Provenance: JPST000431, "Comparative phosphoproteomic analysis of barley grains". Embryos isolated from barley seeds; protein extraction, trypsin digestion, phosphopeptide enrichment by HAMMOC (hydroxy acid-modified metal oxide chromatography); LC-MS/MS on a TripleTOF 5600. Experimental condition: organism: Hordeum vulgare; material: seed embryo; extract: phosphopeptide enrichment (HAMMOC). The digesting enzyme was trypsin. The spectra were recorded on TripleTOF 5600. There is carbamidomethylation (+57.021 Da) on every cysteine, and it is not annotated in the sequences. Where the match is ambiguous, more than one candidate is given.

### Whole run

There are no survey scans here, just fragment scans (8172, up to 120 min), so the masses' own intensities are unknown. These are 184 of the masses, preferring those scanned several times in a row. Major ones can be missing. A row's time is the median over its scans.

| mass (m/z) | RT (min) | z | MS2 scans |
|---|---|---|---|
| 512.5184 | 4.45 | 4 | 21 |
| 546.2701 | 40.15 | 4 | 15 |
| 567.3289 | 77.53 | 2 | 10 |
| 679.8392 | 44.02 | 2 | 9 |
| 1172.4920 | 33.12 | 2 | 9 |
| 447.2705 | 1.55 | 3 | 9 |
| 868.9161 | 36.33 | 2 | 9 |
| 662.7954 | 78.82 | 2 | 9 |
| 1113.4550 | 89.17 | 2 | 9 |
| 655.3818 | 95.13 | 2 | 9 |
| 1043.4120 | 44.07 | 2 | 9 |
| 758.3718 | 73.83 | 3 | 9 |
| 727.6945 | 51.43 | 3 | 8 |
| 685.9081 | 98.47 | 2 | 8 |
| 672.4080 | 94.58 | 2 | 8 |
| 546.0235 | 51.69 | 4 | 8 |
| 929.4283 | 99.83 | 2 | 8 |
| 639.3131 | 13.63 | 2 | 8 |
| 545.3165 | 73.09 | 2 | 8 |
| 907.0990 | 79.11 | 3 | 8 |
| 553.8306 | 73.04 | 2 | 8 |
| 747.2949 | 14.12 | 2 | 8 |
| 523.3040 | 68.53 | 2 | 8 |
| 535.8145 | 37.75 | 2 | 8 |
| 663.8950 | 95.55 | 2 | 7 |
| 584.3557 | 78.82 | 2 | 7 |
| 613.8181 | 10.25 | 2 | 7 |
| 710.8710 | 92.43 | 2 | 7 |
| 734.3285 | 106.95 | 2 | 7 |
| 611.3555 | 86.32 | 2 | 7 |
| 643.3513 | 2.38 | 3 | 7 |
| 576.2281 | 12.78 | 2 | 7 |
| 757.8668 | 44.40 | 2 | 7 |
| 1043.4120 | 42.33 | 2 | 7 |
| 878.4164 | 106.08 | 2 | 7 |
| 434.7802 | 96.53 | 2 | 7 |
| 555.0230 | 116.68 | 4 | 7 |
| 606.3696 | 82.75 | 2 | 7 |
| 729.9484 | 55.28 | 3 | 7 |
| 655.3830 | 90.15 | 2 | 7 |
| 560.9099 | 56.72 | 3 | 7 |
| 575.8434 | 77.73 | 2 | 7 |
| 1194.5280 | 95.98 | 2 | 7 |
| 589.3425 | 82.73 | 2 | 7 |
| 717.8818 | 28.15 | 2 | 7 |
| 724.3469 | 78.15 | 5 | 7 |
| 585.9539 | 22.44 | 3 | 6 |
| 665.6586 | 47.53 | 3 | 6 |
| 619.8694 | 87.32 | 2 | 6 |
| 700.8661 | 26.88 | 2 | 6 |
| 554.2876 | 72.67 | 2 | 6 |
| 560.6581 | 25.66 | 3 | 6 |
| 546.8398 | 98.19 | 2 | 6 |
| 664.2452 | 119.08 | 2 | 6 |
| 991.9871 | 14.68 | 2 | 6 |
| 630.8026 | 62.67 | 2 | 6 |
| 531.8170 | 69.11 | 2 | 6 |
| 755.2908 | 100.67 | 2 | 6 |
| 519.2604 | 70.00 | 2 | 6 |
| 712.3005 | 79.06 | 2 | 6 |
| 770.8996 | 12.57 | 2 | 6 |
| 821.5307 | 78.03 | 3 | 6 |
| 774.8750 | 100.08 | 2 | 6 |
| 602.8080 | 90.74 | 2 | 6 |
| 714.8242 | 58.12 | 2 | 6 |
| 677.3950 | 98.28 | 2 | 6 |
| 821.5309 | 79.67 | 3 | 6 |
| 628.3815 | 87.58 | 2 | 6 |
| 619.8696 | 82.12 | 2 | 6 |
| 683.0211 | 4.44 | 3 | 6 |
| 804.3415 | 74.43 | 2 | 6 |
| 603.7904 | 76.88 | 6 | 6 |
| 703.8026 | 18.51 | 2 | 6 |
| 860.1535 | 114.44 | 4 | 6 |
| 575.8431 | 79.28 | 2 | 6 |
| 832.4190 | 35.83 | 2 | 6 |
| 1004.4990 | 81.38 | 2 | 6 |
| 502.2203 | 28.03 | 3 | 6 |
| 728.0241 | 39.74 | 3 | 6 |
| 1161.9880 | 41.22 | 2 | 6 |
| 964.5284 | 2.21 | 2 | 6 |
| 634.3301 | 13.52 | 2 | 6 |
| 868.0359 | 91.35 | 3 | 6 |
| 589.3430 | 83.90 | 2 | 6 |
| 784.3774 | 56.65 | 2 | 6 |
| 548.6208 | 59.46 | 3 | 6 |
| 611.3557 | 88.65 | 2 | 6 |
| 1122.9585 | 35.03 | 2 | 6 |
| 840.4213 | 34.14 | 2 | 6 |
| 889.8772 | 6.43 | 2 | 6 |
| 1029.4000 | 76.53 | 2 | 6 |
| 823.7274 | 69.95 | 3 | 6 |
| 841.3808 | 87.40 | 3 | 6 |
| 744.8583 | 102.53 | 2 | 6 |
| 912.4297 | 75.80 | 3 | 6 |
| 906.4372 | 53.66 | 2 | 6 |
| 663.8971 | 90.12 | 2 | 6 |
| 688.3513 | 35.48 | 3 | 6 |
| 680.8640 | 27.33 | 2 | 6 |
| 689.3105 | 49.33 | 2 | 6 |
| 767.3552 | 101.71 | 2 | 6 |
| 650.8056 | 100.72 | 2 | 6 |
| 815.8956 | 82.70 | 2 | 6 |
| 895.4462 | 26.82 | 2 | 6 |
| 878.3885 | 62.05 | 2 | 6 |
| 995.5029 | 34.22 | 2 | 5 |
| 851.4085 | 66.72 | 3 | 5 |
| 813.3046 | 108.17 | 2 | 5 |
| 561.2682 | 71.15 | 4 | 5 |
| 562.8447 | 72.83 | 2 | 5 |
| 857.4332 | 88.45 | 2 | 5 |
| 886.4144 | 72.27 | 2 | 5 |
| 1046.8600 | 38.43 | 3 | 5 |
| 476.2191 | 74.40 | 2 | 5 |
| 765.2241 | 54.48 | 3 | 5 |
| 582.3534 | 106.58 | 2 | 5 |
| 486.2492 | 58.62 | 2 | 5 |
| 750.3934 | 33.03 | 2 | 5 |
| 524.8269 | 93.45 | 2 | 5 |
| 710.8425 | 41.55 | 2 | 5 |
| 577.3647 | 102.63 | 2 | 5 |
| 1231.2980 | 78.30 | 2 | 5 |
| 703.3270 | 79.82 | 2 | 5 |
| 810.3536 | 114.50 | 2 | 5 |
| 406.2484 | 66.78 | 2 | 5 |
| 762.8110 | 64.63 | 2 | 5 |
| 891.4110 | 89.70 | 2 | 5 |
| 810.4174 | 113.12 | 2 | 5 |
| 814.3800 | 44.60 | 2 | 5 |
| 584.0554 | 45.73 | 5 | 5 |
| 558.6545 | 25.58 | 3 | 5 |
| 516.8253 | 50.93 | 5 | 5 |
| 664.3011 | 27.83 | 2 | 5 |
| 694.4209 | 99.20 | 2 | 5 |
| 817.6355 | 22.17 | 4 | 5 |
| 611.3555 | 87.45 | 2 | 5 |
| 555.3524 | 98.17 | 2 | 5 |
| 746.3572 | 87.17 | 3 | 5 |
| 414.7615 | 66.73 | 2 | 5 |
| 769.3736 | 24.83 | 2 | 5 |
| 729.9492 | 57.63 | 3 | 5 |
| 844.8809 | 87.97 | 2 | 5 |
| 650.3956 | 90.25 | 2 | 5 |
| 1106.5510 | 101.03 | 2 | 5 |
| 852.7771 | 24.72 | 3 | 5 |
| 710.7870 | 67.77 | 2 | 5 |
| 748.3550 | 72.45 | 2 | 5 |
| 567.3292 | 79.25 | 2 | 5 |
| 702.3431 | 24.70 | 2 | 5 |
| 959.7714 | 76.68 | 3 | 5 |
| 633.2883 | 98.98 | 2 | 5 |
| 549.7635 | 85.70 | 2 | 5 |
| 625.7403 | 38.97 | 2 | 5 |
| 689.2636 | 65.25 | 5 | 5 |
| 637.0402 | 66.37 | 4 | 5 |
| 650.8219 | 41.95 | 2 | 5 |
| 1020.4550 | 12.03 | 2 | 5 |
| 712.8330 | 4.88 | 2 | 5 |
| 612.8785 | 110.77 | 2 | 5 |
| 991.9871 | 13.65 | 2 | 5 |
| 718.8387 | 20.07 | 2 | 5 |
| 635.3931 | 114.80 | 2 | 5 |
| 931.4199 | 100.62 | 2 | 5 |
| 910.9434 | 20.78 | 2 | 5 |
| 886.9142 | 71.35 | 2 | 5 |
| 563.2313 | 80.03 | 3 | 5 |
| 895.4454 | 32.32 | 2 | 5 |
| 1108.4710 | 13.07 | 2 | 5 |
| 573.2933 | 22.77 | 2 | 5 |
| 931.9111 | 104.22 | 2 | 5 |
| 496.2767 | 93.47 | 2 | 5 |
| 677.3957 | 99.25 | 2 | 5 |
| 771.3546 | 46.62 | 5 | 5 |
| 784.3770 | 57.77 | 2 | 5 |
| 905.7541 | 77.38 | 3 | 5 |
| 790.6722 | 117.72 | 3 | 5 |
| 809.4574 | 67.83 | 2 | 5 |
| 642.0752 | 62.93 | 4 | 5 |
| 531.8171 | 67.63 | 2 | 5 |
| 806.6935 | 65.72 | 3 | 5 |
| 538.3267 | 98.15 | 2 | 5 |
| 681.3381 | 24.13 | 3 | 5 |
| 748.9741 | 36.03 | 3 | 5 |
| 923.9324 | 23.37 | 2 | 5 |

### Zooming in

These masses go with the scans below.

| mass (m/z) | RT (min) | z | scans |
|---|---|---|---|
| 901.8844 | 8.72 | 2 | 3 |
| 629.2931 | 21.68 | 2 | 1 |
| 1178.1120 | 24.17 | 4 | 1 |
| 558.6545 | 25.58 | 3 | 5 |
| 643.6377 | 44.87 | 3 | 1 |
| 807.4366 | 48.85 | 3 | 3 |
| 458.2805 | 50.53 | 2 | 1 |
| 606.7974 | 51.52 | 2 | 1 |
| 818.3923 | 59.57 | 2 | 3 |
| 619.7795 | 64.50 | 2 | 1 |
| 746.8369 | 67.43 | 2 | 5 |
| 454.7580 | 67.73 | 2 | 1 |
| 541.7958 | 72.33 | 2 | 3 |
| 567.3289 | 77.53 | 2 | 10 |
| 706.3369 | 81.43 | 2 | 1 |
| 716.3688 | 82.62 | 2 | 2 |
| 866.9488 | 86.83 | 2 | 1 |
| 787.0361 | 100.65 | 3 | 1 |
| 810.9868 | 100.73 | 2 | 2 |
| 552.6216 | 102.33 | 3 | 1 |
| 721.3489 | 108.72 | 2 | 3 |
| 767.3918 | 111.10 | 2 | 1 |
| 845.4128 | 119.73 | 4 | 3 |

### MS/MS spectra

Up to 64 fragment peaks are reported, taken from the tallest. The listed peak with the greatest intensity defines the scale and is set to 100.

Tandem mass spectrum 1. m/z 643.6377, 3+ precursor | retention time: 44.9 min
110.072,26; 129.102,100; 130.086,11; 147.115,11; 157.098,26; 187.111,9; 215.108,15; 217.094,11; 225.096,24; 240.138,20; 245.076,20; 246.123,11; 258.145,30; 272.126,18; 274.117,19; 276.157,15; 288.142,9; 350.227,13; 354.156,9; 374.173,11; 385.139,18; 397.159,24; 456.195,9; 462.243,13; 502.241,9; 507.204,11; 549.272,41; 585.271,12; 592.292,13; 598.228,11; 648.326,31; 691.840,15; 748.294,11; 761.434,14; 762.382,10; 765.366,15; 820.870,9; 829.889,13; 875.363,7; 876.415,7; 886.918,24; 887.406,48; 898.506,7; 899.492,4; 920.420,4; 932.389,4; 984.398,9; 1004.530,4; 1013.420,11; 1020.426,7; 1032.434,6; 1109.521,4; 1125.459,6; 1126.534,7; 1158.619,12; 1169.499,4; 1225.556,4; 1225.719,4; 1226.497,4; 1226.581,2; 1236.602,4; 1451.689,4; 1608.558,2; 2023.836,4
Marked peaks:
- 147.115: y1 +K
- 276.157: y2 +E
- 462.243: y3 +W
- 549.272: y4 +S
- 648.326: y5 +V
- 761.434: y6 +L
- 886.918: y14^2+
- 157.098: b2 +GV
- 272.126: b3 +D
- 130.086: y1-NH3
- 258.145: y2-H2O
- 820.870: y13-NH3^2+
- 1013.420: b9-H2O
- 507.204: b9-H2O^2+
- 129.102: a2
- 187.111: internal VS
- 110.072: immonium H
Sequence: GVDEFSHCVHLVSWEK
Confidence: confident

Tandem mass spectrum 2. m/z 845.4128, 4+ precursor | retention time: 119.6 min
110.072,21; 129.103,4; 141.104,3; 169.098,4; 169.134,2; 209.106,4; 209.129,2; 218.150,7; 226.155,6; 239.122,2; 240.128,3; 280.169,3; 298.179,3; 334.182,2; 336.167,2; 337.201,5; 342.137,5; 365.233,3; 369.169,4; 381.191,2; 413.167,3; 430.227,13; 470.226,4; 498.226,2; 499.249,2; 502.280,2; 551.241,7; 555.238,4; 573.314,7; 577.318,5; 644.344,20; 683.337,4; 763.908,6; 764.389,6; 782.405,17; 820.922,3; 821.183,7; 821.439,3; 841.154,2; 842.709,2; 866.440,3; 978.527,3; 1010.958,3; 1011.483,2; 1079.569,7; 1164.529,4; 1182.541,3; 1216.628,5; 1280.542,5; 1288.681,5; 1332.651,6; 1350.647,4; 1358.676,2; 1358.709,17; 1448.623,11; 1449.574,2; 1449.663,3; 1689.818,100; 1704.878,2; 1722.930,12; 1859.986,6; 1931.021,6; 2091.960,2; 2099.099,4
Marked peaks:
- 218.150: y2 +AK
- 430.227: y4 +PD
- 1280.542: y12
- 1448.623: y14 +PA
- 1010.958: y20^2+
- 2091.960: y21 +A
- 226.155: b2 +KP
- 470.226: b4 +ED
- 683.337: b7 +AAA
- 782.405: b8 +V
- 978.527: b10 +PV
- 1079.569: b11 +T
- 1216.628: b12 +H
- 644.344: b13^2+ +A
- 1358.709: b14 +A
- 763.908: b16^2+ +PA
- 1722.930: b18 +PV
- 1859.986: b19 +H
- 1931.021: b20 +A
- 2099.099: b22 +PA
- 129.103: y1-H2O
- 499.249: y5-H3PO4
- 1182.541: y12-H3PO4
- 1350.647: y14-H3PO4
- 209.129: b2-NH3
- 169.098: b3-H2O^2+
- 764.389: b8-H2O
- 1704.878: b18-H2O
- 820.922: precursor-H3PO4^4+
- 841.154: precursor-NH3^4+
- 1689.818: precursor^2+
- 209.106: internal HA
- 381.191: internal THAA
- 413.167: internal PEDA
- 502.280: internal PAPVH
- 555.238: internal PEDAAA
- 573.314: internal PAPVHA
- 110.072: immonium H
Sequence: KPEDAAAVPVTHAAPAPVHAPAPAAEEVSS[+79.9663]PDAK
Confidence: probable
Other contenders: KPEDAAAVPVTHAAPAPVHAPAPAAEEVS[+79.9663]SPDAK - unlikely

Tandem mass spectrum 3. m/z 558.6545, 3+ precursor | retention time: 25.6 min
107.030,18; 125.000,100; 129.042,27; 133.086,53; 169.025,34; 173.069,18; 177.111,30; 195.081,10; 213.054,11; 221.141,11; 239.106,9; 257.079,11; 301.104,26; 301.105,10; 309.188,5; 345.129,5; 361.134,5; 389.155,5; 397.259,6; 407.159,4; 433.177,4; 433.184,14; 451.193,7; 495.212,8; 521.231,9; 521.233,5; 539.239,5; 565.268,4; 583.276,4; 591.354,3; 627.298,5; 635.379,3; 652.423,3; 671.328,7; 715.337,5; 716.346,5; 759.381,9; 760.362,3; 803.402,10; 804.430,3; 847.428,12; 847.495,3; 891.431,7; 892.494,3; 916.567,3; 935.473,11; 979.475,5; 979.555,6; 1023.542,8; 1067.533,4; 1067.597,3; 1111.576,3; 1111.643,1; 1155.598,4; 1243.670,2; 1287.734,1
Marked peaks: nothing assigned
Sequence: no peptide assigned

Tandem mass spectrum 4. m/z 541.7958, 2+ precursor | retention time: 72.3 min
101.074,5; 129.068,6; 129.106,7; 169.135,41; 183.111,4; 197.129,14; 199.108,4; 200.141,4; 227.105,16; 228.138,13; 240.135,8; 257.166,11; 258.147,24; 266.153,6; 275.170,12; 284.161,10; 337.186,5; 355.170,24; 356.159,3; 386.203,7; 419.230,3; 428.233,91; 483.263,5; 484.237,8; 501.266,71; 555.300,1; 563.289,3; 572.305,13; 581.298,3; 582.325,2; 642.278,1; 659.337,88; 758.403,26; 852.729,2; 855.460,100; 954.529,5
Marked peaks:
- 275.170: y2 +QK
- 501.266: y4 +PE
- 572.305: y5 +A
- 659.337: y6 +S
- 758.403: y7 +V
- 855.460: y8 +P
- 428.233: y8^2+
- 954.529: y9 +V
- 129.068: b2 +GA
- 228.138: b3 +V
- 582.325: b7
- 258.147: y2-NH3
- 386.203: y3-H2O
- 483.263: y4-H2O
- 484.237: y4-NH3
- 419.230: y8-H2O^2+
- 200.141: a3
- 169.135: internal VP-CO
- 197.129: internal VP
- 199.108: internal PE-CO
- 227.105: internal PE
- 266.153: internal PVS-H2O
- 284.161: internal PVS
- 581.298: internal PVSAPE
Sequence: GAVPVSAPEQK
Confidence: confident

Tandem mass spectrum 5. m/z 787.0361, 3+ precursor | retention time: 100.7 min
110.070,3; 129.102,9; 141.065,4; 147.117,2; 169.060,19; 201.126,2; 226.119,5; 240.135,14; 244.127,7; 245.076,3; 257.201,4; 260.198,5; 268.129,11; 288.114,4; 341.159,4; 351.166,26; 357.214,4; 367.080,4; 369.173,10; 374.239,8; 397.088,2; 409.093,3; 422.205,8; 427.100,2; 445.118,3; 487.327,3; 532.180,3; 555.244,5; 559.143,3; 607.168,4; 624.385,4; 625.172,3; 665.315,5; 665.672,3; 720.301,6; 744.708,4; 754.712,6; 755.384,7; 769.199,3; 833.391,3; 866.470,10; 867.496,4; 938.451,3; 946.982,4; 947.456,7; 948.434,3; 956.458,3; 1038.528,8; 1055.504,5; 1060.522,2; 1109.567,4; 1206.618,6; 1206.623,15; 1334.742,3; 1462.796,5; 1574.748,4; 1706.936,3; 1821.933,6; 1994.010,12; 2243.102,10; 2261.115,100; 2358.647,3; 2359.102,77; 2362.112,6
Marked peaks:
- 260.198: y2 +LK
- 374.239: y3 +N
- 487.327: y4 +I
- 624.385: y5 +H
- 866.470: y9
- 1038.528: y11 +GD
- 1109.567: y12 +A
- 1206.623: y13 +P
- 1334.742: y14 +K
- 1462.796: y15 +K
- 1821.933: y18 +DED
- 946.982: y19^2+ +A
- 1994.010: y20 +T
- 129.102: y1-H2O
- 357.214: y3-NH3
- 938.451: y19-NH3^2+
- 169.060: b2-H3PO4
- 268.129: b3-H3PO4
- 369.173: b4-H3PO4
- 555.244: b6-H3PO4
- 1055.504: b10-H3PO4
- 2359.102: precursor
- 226.119: internal PAG
- 110.070: immonium H
Sequence: [+42.0106]-S[+79.9663]GVTADEDKKPAGDGGGAHINLK
Confidence: confident

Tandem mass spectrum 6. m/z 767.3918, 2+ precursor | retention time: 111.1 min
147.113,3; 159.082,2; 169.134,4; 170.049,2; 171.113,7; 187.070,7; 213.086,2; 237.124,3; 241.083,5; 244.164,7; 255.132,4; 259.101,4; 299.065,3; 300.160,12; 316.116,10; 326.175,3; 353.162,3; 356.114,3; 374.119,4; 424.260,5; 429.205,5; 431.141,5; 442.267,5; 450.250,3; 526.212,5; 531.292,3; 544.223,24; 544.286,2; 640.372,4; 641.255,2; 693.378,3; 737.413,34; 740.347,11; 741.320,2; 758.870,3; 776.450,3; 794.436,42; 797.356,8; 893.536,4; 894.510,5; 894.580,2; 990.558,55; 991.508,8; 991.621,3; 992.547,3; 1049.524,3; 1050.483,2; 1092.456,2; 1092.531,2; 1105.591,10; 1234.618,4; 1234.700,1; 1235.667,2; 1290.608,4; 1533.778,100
Marked peaks:
- 147.113: y1 +K
- 244.164: y2 +P
- 442.267: y4 +PT
- 640.372: y6 +PT
- 737.413: y7 +P
- 794.436: y8 +G
- 990.558: y10 +PV
- 1105.591: y11 +D
- 1234.618: y12 +E
- 171.113: b2 +LG
- 300.160: b3 +E
- 429.205: b4 +E
- 544.223: b5 +D
- 740.347: b7 +PV
- 797.356: b8 +G
- 1092.531: b11 +PPT
- 1290.608: b13 +PT
- 424.260: y4-H2O
- 544.286: y11-H2O^2+
- 526.212: b5-H2O
- 758.870: precursor-NH3^2+
- 1533.778: precursor
- 187.070: internal GE
- 213.086: internal DP
- 316.116: internal GEE
- 374.119: internal EED
- 431.141: internal GEED
Sequence: LGEEDPVGPPTPTPK
Confidence: confident

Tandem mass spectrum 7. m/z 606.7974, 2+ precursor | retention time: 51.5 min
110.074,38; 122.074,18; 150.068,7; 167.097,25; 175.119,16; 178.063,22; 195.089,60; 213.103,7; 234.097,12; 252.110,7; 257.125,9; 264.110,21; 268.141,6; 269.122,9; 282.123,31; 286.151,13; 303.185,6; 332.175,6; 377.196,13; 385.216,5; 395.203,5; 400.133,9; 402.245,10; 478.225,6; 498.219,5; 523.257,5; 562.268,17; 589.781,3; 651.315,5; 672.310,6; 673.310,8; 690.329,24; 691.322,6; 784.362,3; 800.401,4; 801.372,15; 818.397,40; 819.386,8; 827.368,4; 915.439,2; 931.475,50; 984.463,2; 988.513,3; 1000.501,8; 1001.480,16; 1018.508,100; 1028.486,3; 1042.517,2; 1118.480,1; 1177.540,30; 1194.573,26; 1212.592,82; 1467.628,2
Marked peaks:
- 175.119: y1 +R
- 402.245: y3 +VQ
- 562.268: y4 +C
- 690.329: y5 +Q
- 818.397: y6 +Q
- 931.475: y7 +L
- 1018.508: y8 +S
- 195.089: b2 +GH
- 282.123: b3 +S
- 395.203: b4 +L
- 523.257: b5 +Q
- 651.315: b6 +Q
- 286.151: y2-NH3
- 385.216: y3-NH3
- 673.310: y5-NH3
- 801.372: y6-NH3
- 1000.501: y8-H2O
- 1001.480: y8-NH3
- 264.110: b3-H2O
- 377.196: b4-H2O
- 1212.592: precursor
- 257.125: internal QQ
- 110.074: immonium H
Sequence: GHSLQQCVQR
Confidence: confident

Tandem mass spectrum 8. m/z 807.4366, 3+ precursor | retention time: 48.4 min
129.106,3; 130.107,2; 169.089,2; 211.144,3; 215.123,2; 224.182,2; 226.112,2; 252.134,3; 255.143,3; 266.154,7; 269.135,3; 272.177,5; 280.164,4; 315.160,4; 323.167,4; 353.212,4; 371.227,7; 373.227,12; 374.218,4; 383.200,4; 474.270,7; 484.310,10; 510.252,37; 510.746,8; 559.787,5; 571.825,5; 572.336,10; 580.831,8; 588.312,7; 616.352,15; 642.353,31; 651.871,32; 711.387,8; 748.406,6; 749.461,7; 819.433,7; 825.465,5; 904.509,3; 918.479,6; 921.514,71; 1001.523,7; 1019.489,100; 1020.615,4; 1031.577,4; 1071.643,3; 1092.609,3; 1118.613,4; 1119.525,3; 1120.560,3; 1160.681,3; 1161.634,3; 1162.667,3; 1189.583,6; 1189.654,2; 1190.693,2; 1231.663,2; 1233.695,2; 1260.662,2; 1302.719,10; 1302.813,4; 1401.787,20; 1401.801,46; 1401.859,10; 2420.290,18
Marked peaks:
- 373.227: y3 +TPR
- 474.270: y4 +T
- 642.353: y6 +PA
- 1019.489: y9 +PIS[+79.9663]
- 510.252: y9^2+
- 559.787: y10^2+ +V
- 1189.583: y11 +A
- 484.310: b4
- 749.461: b7 +PPA
- 1160.681: b12
- 580.831: b12^2+
- 616.352: b13^2+ +A
- 1302.719: b14 +A
- 651.871: b14^2+
- 1401.801: b15 +V
- 255.143: y2-NH3
- 711.387: y7-H3PO4
- 921.514: y9-H3PO4
- 1162.667: y12-H3PO4
- 1233.695: y13-H3PO4
- 571.825: b12-H2O^2+
- 2420.290: precursor
- 211.144: internal PI
- 371.227: internal KLE
Sequence: LKLEPPAPAATAAAVPIS[+79.9663]PATTPR
Confidence: probable

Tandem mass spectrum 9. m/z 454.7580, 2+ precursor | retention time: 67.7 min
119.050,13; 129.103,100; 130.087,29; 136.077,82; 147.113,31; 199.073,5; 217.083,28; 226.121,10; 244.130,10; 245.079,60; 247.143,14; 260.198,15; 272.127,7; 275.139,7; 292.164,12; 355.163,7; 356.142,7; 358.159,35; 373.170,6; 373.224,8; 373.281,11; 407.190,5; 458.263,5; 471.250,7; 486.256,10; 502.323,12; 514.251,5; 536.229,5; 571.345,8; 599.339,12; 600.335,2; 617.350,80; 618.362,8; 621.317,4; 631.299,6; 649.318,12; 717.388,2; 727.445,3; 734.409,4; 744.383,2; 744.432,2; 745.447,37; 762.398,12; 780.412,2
Marked peaks:
- 147.113: y1 +K
- 260.198: y2 +I
- 373.281: y3 +L
- 502.323: y4 +E
- 617.350: y5 +D
- 745.447: y6 +K
- 373.224: y6^2+
- 292.164: b2 +YK
- 407.190: b3 +D
- 536.229: b4 +E
- 649.318: b5 +L
- 762.398: b6 +I
- 129.103: y1-H2O
- 130.087: y1-NH3
- 599.339: y5-H2O
- 600.335: y5-NH3
- 727.445: y6-H2O
- 275.139: b2-NH3
- 631.299: b5-H2O
- 744.383: b6-H2O
- 734.409: a6
- 244.130: internal KD
- 355.163: internal KDE-H2O
- 358.159: internal DEL
- 373.170: internal KDE
- 486.256: internal KDEL
- 136.077: immonium Y
Sequence: YKDELIK
Confidence: confident

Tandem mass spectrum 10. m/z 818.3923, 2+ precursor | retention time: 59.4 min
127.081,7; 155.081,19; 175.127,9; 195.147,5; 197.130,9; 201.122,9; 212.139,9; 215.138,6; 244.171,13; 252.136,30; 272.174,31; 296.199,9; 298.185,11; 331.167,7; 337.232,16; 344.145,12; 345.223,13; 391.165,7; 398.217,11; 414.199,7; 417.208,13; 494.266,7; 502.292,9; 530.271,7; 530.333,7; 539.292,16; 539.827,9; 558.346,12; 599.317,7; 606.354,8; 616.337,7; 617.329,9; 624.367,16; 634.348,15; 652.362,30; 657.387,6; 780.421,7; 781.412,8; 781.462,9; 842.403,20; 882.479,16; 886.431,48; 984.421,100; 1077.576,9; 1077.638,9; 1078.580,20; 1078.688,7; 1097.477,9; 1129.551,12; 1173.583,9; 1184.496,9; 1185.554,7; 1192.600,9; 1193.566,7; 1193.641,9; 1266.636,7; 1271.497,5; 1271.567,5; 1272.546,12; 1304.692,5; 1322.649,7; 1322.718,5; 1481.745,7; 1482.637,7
Marked peaks:
- 272.174: y2 +PR
- 984.421: y8
- 1271.567: y11 +SSI
- 155.081: b2 +GP
- 252.136: b3 +P
- 539.292: b6 +ISS
- 652.362: b7 +I
- 886.431: y8-H3PO4
- 1173.583: y11-H3PO4
- 634.348: b7-H2O
- 1266.636: b13-H3PO4
Sequence: GPPISSIPAFETS[+79.9663]PR
Confidence: probable
Other contenders: GPPISSIPAFET[+79.9663]SPR - unlikely

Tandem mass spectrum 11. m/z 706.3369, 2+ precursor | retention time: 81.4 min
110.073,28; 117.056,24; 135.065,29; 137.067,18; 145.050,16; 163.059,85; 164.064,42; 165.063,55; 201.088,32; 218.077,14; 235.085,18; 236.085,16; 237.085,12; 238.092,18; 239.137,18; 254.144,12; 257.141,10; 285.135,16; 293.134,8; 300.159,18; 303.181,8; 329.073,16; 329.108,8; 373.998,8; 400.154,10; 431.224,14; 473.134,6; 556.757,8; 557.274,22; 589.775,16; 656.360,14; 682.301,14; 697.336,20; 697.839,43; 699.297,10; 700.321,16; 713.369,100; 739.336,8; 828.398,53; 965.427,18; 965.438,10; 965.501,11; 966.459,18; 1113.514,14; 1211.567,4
Marked peaks:
- 303.181: y2 +QR
- 656.360: y5 +PQQ
- 713.369: y6 +G
- 828.398: y7 +D
- 965.438: y8 +H
- 556.757: y9^2+ +F
- 201.088: b2 +EA
- 300.159: b3 +V
- 699.297: b6 +FHD
- 697.336: precursor-H2O^2+
- 697.839: precursor-NH3^2+
- 110.073: immonium H
Sequence: EAVFHDGPQQQR
Confidence: confident

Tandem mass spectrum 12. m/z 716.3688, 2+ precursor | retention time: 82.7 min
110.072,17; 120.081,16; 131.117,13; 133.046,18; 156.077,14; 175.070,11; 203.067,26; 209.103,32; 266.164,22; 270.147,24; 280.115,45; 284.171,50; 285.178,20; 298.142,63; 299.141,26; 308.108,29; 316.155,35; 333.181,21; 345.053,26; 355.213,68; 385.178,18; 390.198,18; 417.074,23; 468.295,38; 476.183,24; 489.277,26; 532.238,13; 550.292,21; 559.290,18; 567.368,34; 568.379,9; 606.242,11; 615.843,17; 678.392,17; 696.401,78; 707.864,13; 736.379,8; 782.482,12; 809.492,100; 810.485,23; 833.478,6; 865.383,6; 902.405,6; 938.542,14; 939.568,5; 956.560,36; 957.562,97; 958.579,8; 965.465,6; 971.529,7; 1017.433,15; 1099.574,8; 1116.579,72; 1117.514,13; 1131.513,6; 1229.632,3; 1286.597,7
Marked peaks:
- 284.171: y2 +HK
- 355.213: y3 +A
- 468.295: y4 +I
- 567.368: y5 +V
- 696.401: y6 +E
- 809.492: y7 +I
- 956.560: y8 +F
- 1116.579: y9 +C
- 203.067: b2 +DS
- 316.155: b3 +L
- 476.183: b4 +C
- 865.383: b7 +FIE
- 266.164: y2-H2O
- 678.392: y6-H2O
- 938.542: y8-H2O
- 1099.574: y9-NH3
- 550.292: y9-NH3^2+
- 298.142: b3-H2O
- 175.070: a2
- 707.864: precursor-NH3^2+
- 209.103: internal AH
- 280.115: internal CF-CO
- 308.108: internal CF
- 489.277: internal FIEV
- 110.072: immonium H
- 120.081: immonium F
Sequence: DSLCFIEVIAHK
Confidence: confident

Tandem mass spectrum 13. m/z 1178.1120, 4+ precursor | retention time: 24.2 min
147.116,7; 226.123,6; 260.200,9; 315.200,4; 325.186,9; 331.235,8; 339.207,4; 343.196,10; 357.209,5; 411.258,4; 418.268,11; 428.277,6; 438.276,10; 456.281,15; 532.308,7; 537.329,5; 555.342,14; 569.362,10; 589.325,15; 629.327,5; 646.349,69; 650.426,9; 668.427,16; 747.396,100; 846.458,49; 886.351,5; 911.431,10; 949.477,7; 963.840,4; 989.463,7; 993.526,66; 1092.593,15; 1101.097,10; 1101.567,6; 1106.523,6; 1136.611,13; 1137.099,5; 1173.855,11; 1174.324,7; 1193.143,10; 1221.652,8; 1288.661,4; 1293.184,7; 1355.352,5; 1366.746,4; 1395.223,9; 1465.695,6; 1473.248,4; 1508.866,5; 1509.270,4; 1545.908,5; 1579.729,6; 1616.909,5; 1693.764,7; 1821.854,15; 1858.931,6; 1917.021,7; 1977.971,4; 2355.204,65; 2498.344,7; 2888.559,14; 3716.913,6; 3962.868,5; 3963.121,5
Marked peaks: nothing assigned
Sequence: no confident match

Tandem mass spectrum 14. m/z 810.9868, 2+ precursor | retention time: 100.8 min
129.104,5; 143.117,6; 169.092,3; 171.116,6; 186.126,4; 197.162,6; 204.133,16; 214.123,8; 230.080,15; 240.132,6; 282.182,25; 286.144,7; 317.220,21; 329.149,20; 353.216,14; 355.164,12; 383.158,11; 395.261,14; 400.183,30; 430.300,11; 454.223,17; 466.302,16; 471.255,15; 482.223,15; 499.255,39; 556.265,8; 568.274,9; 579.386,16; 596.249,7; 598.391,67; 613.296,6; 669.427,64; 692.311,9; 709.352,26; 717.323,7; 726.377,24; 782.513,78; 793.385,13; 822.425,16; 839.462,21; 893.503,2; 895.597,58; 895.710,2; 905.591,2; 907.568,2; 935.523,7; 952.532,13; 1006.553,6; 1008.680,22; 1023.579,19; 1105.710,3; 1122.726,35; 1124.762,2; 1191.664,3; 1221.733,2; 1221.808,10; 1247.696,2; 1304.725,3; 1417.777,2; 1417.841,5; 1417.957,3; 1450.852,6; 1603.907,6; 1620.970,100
Marked peaks:
- 204.133: y2 +GK
- 317.220: y3 +I
- 430.300: y4 +L
- 598.391: y6 +PA
- 669.427: y7 +A
- 782.513: y8 +I
- 895.597: y9 +I
- 1008.680: y10 +L
- 1122.726: y11 +N
- 1221.808: y12 +V
- 1450.852: y14 +DN
- 171.116: b2 +AV
- 286.144: b3 +D
- 400.183: b4 +N
- 499.255: b5 +V
- 613.296: b6 +N
- 726.377: b7 +L
- 839.462: b8 +I
- 952.532: b9 +I
- 1023.579: b10 +A
- 1191.664: b12 +PA
- 1417.841: b14 +LI
- 129.104: y1-H2O
- 1105.710: y11-NH3
- 383.158: b4-NH3
- 482.223: b5-NH3
- 709.352: b7-NH3
- 822.425: b8-NH3
- 935.523: b9-NH3
- 1006.553: b10-NH3
- 143.117: a2
- 471.255: a5
- 1620.970: precursor
- 240.132: internal APA
- 282.182: internal IAP
- 353.216: internal IAPA
Sequence: AVDNVNLIIAPALIGK
Confidence: confident

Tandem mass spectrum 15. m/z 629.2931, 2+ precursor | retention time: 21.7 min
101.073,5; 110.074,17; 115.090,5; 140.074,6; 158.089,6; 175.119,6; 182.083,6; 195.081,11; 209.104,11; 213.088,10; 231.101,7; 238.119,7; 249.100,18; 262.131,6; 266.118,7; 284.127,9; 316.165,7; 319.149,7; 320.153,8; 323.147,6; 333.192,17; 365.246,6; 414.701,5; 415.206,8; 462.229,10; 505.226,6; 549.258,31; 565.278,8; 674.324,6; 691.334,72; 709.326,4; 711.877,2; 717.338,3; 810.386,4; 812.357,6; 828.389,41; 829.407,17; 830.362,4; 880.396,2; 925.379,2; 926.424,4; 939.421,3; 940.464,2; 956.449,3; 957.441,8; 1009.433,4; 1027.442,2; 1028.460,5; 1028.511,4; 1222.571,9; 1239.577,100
Marked peaks:
- 175.119: y1 +R
- 333.192: y3 +TG
- 462.229: y4 +E
- 549.258: y5 +S
- 691.334: y7 +AA
- 828.389: y8 +H
- 414.701: y8^2+
- 956.449: y9 +Q
- 231.101: b2 +ET
- 709.326: b7
- 316.165: y3-NH3
- 810.386: y8-H2O
- 939.421: y9-NH3
- 213.088: b2-H2O
- 284.127: b3-H2O
- 1009.433: b10-NH3
- 209.104: internal HA
- 110.074: immonium H
Sequence: ETAQHAASETGR
Confidence: confident

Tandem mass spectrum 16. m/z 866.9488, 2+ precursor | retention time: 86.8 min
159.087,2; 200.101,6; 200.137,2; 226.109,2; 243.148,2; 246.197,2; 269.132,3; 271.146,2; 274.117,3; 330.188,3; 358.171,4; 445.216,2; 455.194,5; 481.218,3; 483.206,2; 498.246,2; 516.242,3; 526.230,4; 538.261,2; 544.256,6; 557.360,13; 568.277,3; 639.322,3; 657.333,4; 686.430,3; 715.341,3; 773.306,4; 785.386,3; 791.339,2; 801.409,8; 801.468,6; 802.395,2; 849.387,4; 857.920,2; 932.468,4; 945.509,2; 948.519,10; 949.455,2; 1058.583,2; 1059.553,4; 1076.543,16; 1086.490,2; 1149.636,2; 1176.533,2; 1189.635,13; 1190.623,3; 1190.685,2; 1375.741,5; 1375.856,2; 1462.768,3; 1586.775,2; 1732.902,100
Marked peaks:
- 557.360: y5
- 948.519: y8 +FDE
- 1076.543: y9 +Q
- 1189.635: y10 +I
- 1375.741: y11 +W
- 1462.768: y12 +S
- 200.101: b3 +AAG
- 358.171: b5 +AS
- 544.256: b6 +W
- 657.333: b7 +I
- 785.386: b8 +Q
- 932.468: b9 +F
- 1176.533: b11 +DE
- 1586.775: b15
- 1059.553: y9-NH3
- 639.322: b7-H2O
Sequence: AAGASWIQFDEPTLVK
Confidence: confident

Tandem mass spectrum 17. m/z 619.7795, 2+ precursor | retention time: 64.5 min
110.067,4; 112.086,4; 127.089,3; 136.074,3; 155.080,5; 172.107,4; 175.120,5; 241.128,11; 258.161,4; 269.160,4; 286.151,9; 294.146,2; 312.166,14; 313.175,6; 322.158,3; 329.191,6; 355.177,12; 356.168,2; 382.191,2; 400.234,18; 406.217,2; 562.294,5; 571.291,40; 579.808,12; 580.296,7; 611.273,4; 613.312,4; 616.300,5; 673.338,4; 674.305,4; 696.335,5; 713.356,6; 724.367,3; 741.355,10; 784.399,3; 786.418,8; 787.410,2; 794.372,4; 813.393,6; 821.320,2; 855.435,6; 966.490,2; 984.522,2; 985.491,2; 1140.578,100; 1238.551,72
Marked peaks:
- 175.120: y1 +R
- 329.191: y3 +PG
- 400.234: y4 +A
- 616.300: y6 +SE
- 673.338: y7 +G
- 786.418: y8 +L
- 286.151: b2 +RE
- 312.166: y3-NH3
- 855.435: y9-H3PO4
- 355.177: b3-H3PO4
- 741.355: b7-H3PO4
- 821.320: b7-H2O
- 966.490: b10-H3PO4
- 258.161: a2
- 611.273: precursor-NH3^2+
- 112.086: immonium R-NH3
Sequence: RES[+79.9663]LGSEAPGR
Confidence: confident

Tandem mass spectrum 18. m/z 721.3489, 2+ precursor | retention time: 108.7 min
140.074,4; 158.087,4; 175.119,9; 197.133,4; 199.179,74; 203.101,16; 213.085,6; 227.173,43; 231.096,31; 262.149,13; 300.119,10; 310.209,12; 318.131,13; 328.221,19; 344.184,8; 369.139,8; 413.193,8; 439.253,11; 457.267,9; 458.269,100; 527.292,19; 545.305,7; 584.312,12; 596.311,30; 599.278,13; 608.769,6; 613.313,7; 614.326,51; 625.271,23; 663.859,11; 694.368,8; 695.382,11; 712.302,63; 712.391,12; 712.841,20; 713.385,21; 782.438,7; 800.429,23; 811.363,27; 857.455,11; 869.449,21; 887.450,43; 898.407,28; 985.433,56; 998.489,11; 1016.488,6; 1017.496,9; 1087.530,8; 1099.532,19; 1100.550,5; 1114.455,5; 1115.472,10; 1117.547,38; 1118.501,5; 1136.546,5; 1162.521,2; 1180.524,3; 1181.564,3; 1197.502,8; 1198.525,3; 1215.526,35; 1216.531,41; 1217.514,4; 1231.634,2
Marked peaks:
- 175.119: y1 +R
- 262.149: y2 +S
- 458.269: y4 +PV
- 625.271: y5 +S[+79.9663]
- 712.302: y6 +S
- 811.363: y7 +V
- 898.407: y8 +S
- 985.433: y9 +S
- 1215.526: y11 +TE
- 227.173: b2 +LI
- 328.221: b3 +T
- 457.267: b4 +E
- 527.292: y5-H3PO4
- 614.326: y6-H3PO4
- 713.385: y7-H3PO4
- 800.429: y8-H3PO4
- 887.450: y9-H3PO4
- 1016.488: y10-H3PO4
- 1117.547: y11-H3PO4
- 1197.502: y11-H2O
- 310.209: b3-H2O
- 439.253: b4-H2O
- 613.313: b6-H2O
- 712.391: b7-H2O
- 1162.521: b11-H2O
- 199.179: a2
- 712.841: precursor-NH3^2+
- 203.101: internal TE-CO
- 213.085: internal TE-H2O
- 231.096: internal TE
- 300.119: internal TES-H2O
- 318.131: internal TES
- 1216.531: y11 isotope
Sequence: LITESSVSS[+79.9663]PVSR
Confidence: confident

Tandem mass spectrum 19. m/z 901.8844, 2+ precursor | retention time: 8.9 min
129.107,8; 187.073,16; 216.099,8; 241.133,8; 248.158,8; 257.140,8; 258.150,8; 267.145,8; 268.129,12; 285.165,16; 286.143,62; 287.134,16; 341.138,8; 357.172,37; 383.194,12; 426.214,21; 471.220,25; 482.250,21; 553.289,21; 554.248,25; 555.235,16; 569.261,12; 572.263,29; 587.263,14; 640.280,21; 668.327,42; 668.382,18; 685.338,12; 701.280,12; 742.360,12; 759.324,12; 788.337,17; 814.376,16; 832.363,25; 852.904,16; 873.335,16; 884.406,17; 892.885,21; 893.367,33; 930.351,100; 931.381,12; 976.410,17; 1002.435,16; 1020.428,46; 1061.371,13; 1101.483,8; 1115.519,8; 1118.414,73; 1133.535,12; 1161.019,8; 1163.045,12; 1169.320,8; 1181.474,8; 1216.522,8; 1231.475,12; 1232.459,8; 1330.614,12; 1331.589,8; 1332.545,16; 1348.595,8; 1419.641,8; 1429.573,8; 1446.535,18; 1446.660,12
Marked peaks:
- 248.158: y2 +TK
- 701.280: y6
- 873.335: y8 +GD
- 930.351: y9 +G
- 1118.414: y11 +GM
- 1332.545: y13 +TL
- 759.324: y15^2+ +AN
- 187.073: b2 +DA
- 286.143: b3 +V
- 357.172: b4 +A
- 471.220: b5 +N
- 572.263: b6 +T
- 742.360: b8 +LG
- 1216.522: b13
- 832.363: y9-H3PO4
- 1020.428: y11-H3PO4
- 1133.535: y12-H3PO4
- 1348.595: y14-H3PO4
- 1429.573: y14-NH3
- 1419.641: y15-H3PO4
- 268.129: b3-H2O
- 554.248: b6-H2O
- 555.235: b6-NH3
- 668.327: b7-NH3
- 258.150: a3
- 852.904: precursor-H3PO4^2+
- 892.885: precursor-H2O^2+
- 893.367: precursor-NH3^2+
- 216.099: internal NT
- 287.134: internal ANT
Sequence: DAVANTLGMGGDNTS[+79.9663]ATK
Confidence: likely
Other contenders: DAVANTLGMGGDNT[+79.9663]SATK - unlikely; DAVANTLGMGGDNTSAT[+79.9663]K - unlikely

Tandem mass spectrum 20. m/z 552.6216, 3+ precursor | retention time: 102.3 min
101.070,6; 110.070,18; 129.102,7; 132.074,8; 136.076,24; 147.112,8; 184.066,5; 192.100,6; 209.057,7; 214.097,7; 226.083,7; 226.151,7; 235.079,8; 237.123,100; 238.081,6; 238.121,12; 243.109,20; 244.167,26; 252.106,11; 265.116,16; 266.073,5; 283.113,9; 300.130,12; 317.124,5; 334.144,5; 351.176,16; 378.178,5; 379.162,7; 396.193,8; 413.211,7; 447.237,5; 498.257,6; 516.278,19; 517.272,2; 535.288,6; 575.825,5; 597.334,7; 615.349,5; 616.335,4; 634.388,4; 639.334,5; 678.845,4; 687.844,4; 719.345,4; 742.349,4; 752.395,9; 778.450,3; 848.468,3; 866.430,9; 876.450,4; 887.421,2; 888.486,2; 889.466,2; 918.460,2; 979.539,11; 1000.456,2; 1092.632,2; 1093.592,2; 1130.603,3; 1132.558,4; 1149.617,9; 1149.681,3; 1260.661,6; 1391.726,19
Marked peaks:
- 147.112: y1 +K
- 244.167: y2 +P
- 516.278: y6
- 615.349: y7 +V
- 752.395: y8 +H
- 979.539: y10 +IN
- 1092.632: y11 +L
- 1149.617: y12 +G
- 1391.726: y14 +NQ
- 265.116: b2 +TY
- 379.162: b3 +N
- 129.102: y1-H2O
- 597.334: y7-H2O
- 1260.661: y13-NH3
- 887.421: b8-NH3
- 237.123: a2
- 243.109: internal NQ
- 300.130: internal NQG
- 351.176: internal NHV
- 101.070: immonium Q
- 110.070: immonium H
- 136.076: immonium Y
Sequence: TYNQGLINHVGGGTPK
Confidence: confident

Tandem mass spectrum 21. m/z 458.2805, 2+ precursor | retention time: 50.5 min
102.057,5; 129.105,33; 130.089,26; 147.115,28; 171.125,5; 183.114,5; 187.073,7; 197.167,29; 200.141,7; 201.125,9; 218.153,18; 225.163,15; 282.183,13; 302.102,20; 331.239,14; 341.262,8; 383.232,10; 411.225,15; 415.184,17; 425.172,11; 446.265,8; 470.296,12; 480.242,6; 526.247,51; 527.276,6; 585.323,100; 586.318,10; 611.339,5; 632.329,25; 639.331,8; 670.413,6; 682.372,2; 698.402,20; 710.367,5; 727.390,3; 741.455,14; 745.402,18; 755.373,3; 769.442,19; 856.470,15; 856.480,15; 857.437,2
Marked peaks: nothing assigned
Sequence: no confident match

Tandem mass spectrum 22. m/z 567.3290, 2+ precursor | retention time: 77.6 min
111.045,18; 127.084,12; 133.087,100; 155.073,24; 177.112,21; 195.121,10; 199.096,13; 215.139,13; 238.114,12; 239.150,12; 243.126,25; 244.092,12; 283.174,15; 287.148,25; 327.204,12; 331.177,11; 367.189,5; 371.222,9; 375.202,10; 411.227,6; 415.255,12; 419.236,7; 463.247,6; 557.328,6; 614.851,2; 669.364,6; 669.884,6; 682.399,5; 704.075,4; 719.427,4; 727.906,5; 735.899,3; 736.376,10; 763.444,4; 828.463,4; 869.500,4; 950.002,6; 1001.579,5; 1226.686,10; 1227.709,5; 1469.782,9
Marked peaks: nothing assigned
Sequence: no peptide assigned

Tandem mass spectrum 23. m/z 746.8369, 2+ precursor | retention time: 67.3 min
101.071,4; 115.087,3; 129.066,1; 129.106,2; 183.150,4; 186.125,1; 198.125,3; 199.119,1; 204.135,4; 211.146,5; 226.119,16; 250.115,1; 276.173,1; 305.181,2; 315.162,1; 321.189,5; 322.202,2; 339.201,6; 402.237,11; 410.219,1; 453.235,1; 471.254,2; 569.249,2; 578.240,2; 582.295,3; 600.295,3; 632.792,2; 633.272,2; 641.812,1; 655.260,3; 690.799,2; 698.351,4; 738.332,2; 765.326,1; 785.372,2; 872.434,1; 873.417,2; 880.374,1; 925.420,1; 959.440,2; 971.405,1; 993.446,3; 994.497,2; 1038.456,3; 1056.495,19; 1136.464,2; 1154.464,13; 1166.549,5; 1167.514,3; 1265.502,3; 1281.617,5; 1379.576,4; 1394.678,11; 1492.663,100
Marked peaks:
- 204.135: y2 +GK
- 305.181: y3 +T
- 402.237: y4 +P
- 1154.464: y11
- 1379.576: y13 +PQ
- 211.146: b2 +IP
- 339.201: b3 +Q
- 471.254: y5-H3PO4
- 600.295: y6-H3PO4
- 785.372: y8-H3PO4
- 959.440: y10-H3PO4
- 1056.495: y11-H3PO4
- 1136.464: y11-H2O
- 1265.502: y12-NH3
- 1281.617: y13-H3PO4
- 321.189: b3-H2O
- 993.446: b10-H3PO4
- 183.150: a2
- 738.332: precursor-NH3^2+
- 1492.663: precursor
- 101.071: immonium Q
Sequence: IPQPSSGQES[+79.9663]PTGK
Confidence: confident

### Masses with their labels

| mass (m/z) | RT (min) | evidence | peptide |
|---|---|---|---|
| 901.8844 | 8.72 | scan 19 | DAVANTLGMGGDNTS[+79.9663]ATK (site uncertain) |
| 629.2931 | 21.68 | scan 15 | ETAQHAASETGR |
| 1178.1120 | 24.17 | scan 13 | no label |
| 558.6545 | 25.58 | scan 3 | no label |
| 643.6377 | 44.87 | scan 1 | GVDEFSHCVHLVSWEK |
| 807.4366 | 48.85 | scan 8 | LKLEPPAPAATAAAVPIS[+79.9663]PATTPR |
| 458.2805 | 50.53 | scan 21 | no label |
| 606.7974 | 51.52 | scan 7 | GHSLQQCVQR |
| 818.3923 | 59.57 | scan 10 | GPPISSIPAFETS[+79.9663]PR (site uncertain) |
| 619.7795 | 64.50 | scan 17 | RES[+79.9663]LGSEAPGR |
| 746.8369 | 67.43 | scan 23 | IPQPSSGQES[+79.9663]PTGK |
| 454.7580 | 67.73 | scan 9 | YKDELIK |
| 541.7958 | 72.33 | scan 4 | GAVPVSAPEQK |
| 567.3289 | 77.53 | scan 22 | no label |
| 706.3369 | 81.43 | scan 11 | EAVFHDGPQQQR |
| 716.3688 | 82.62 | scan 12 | DSLCFIEVIAHK |
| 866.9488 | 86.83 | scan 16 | AAGASWIQFDEPTLVK |
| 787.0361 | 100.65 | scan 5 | [+42.0106]-S[+79.9663]GVTADEDKKPAGDGGGAHINLK |
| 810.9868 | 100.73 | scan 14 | AVDNVNLIIAPALIGK |
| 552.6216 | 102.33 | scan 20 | TYNQGLINHVGGGTPK |
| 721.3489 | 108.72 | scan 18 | LITESSVSS[+79.9663]PVSR |
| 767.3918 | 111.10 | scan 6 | LGEEDPVGPPTPTPK |
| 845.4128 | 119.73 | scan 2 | KPEDAAAVPVTHAAPAPVHAPAPAAEEVSS[+79.9663]PDAK (site uncertain) |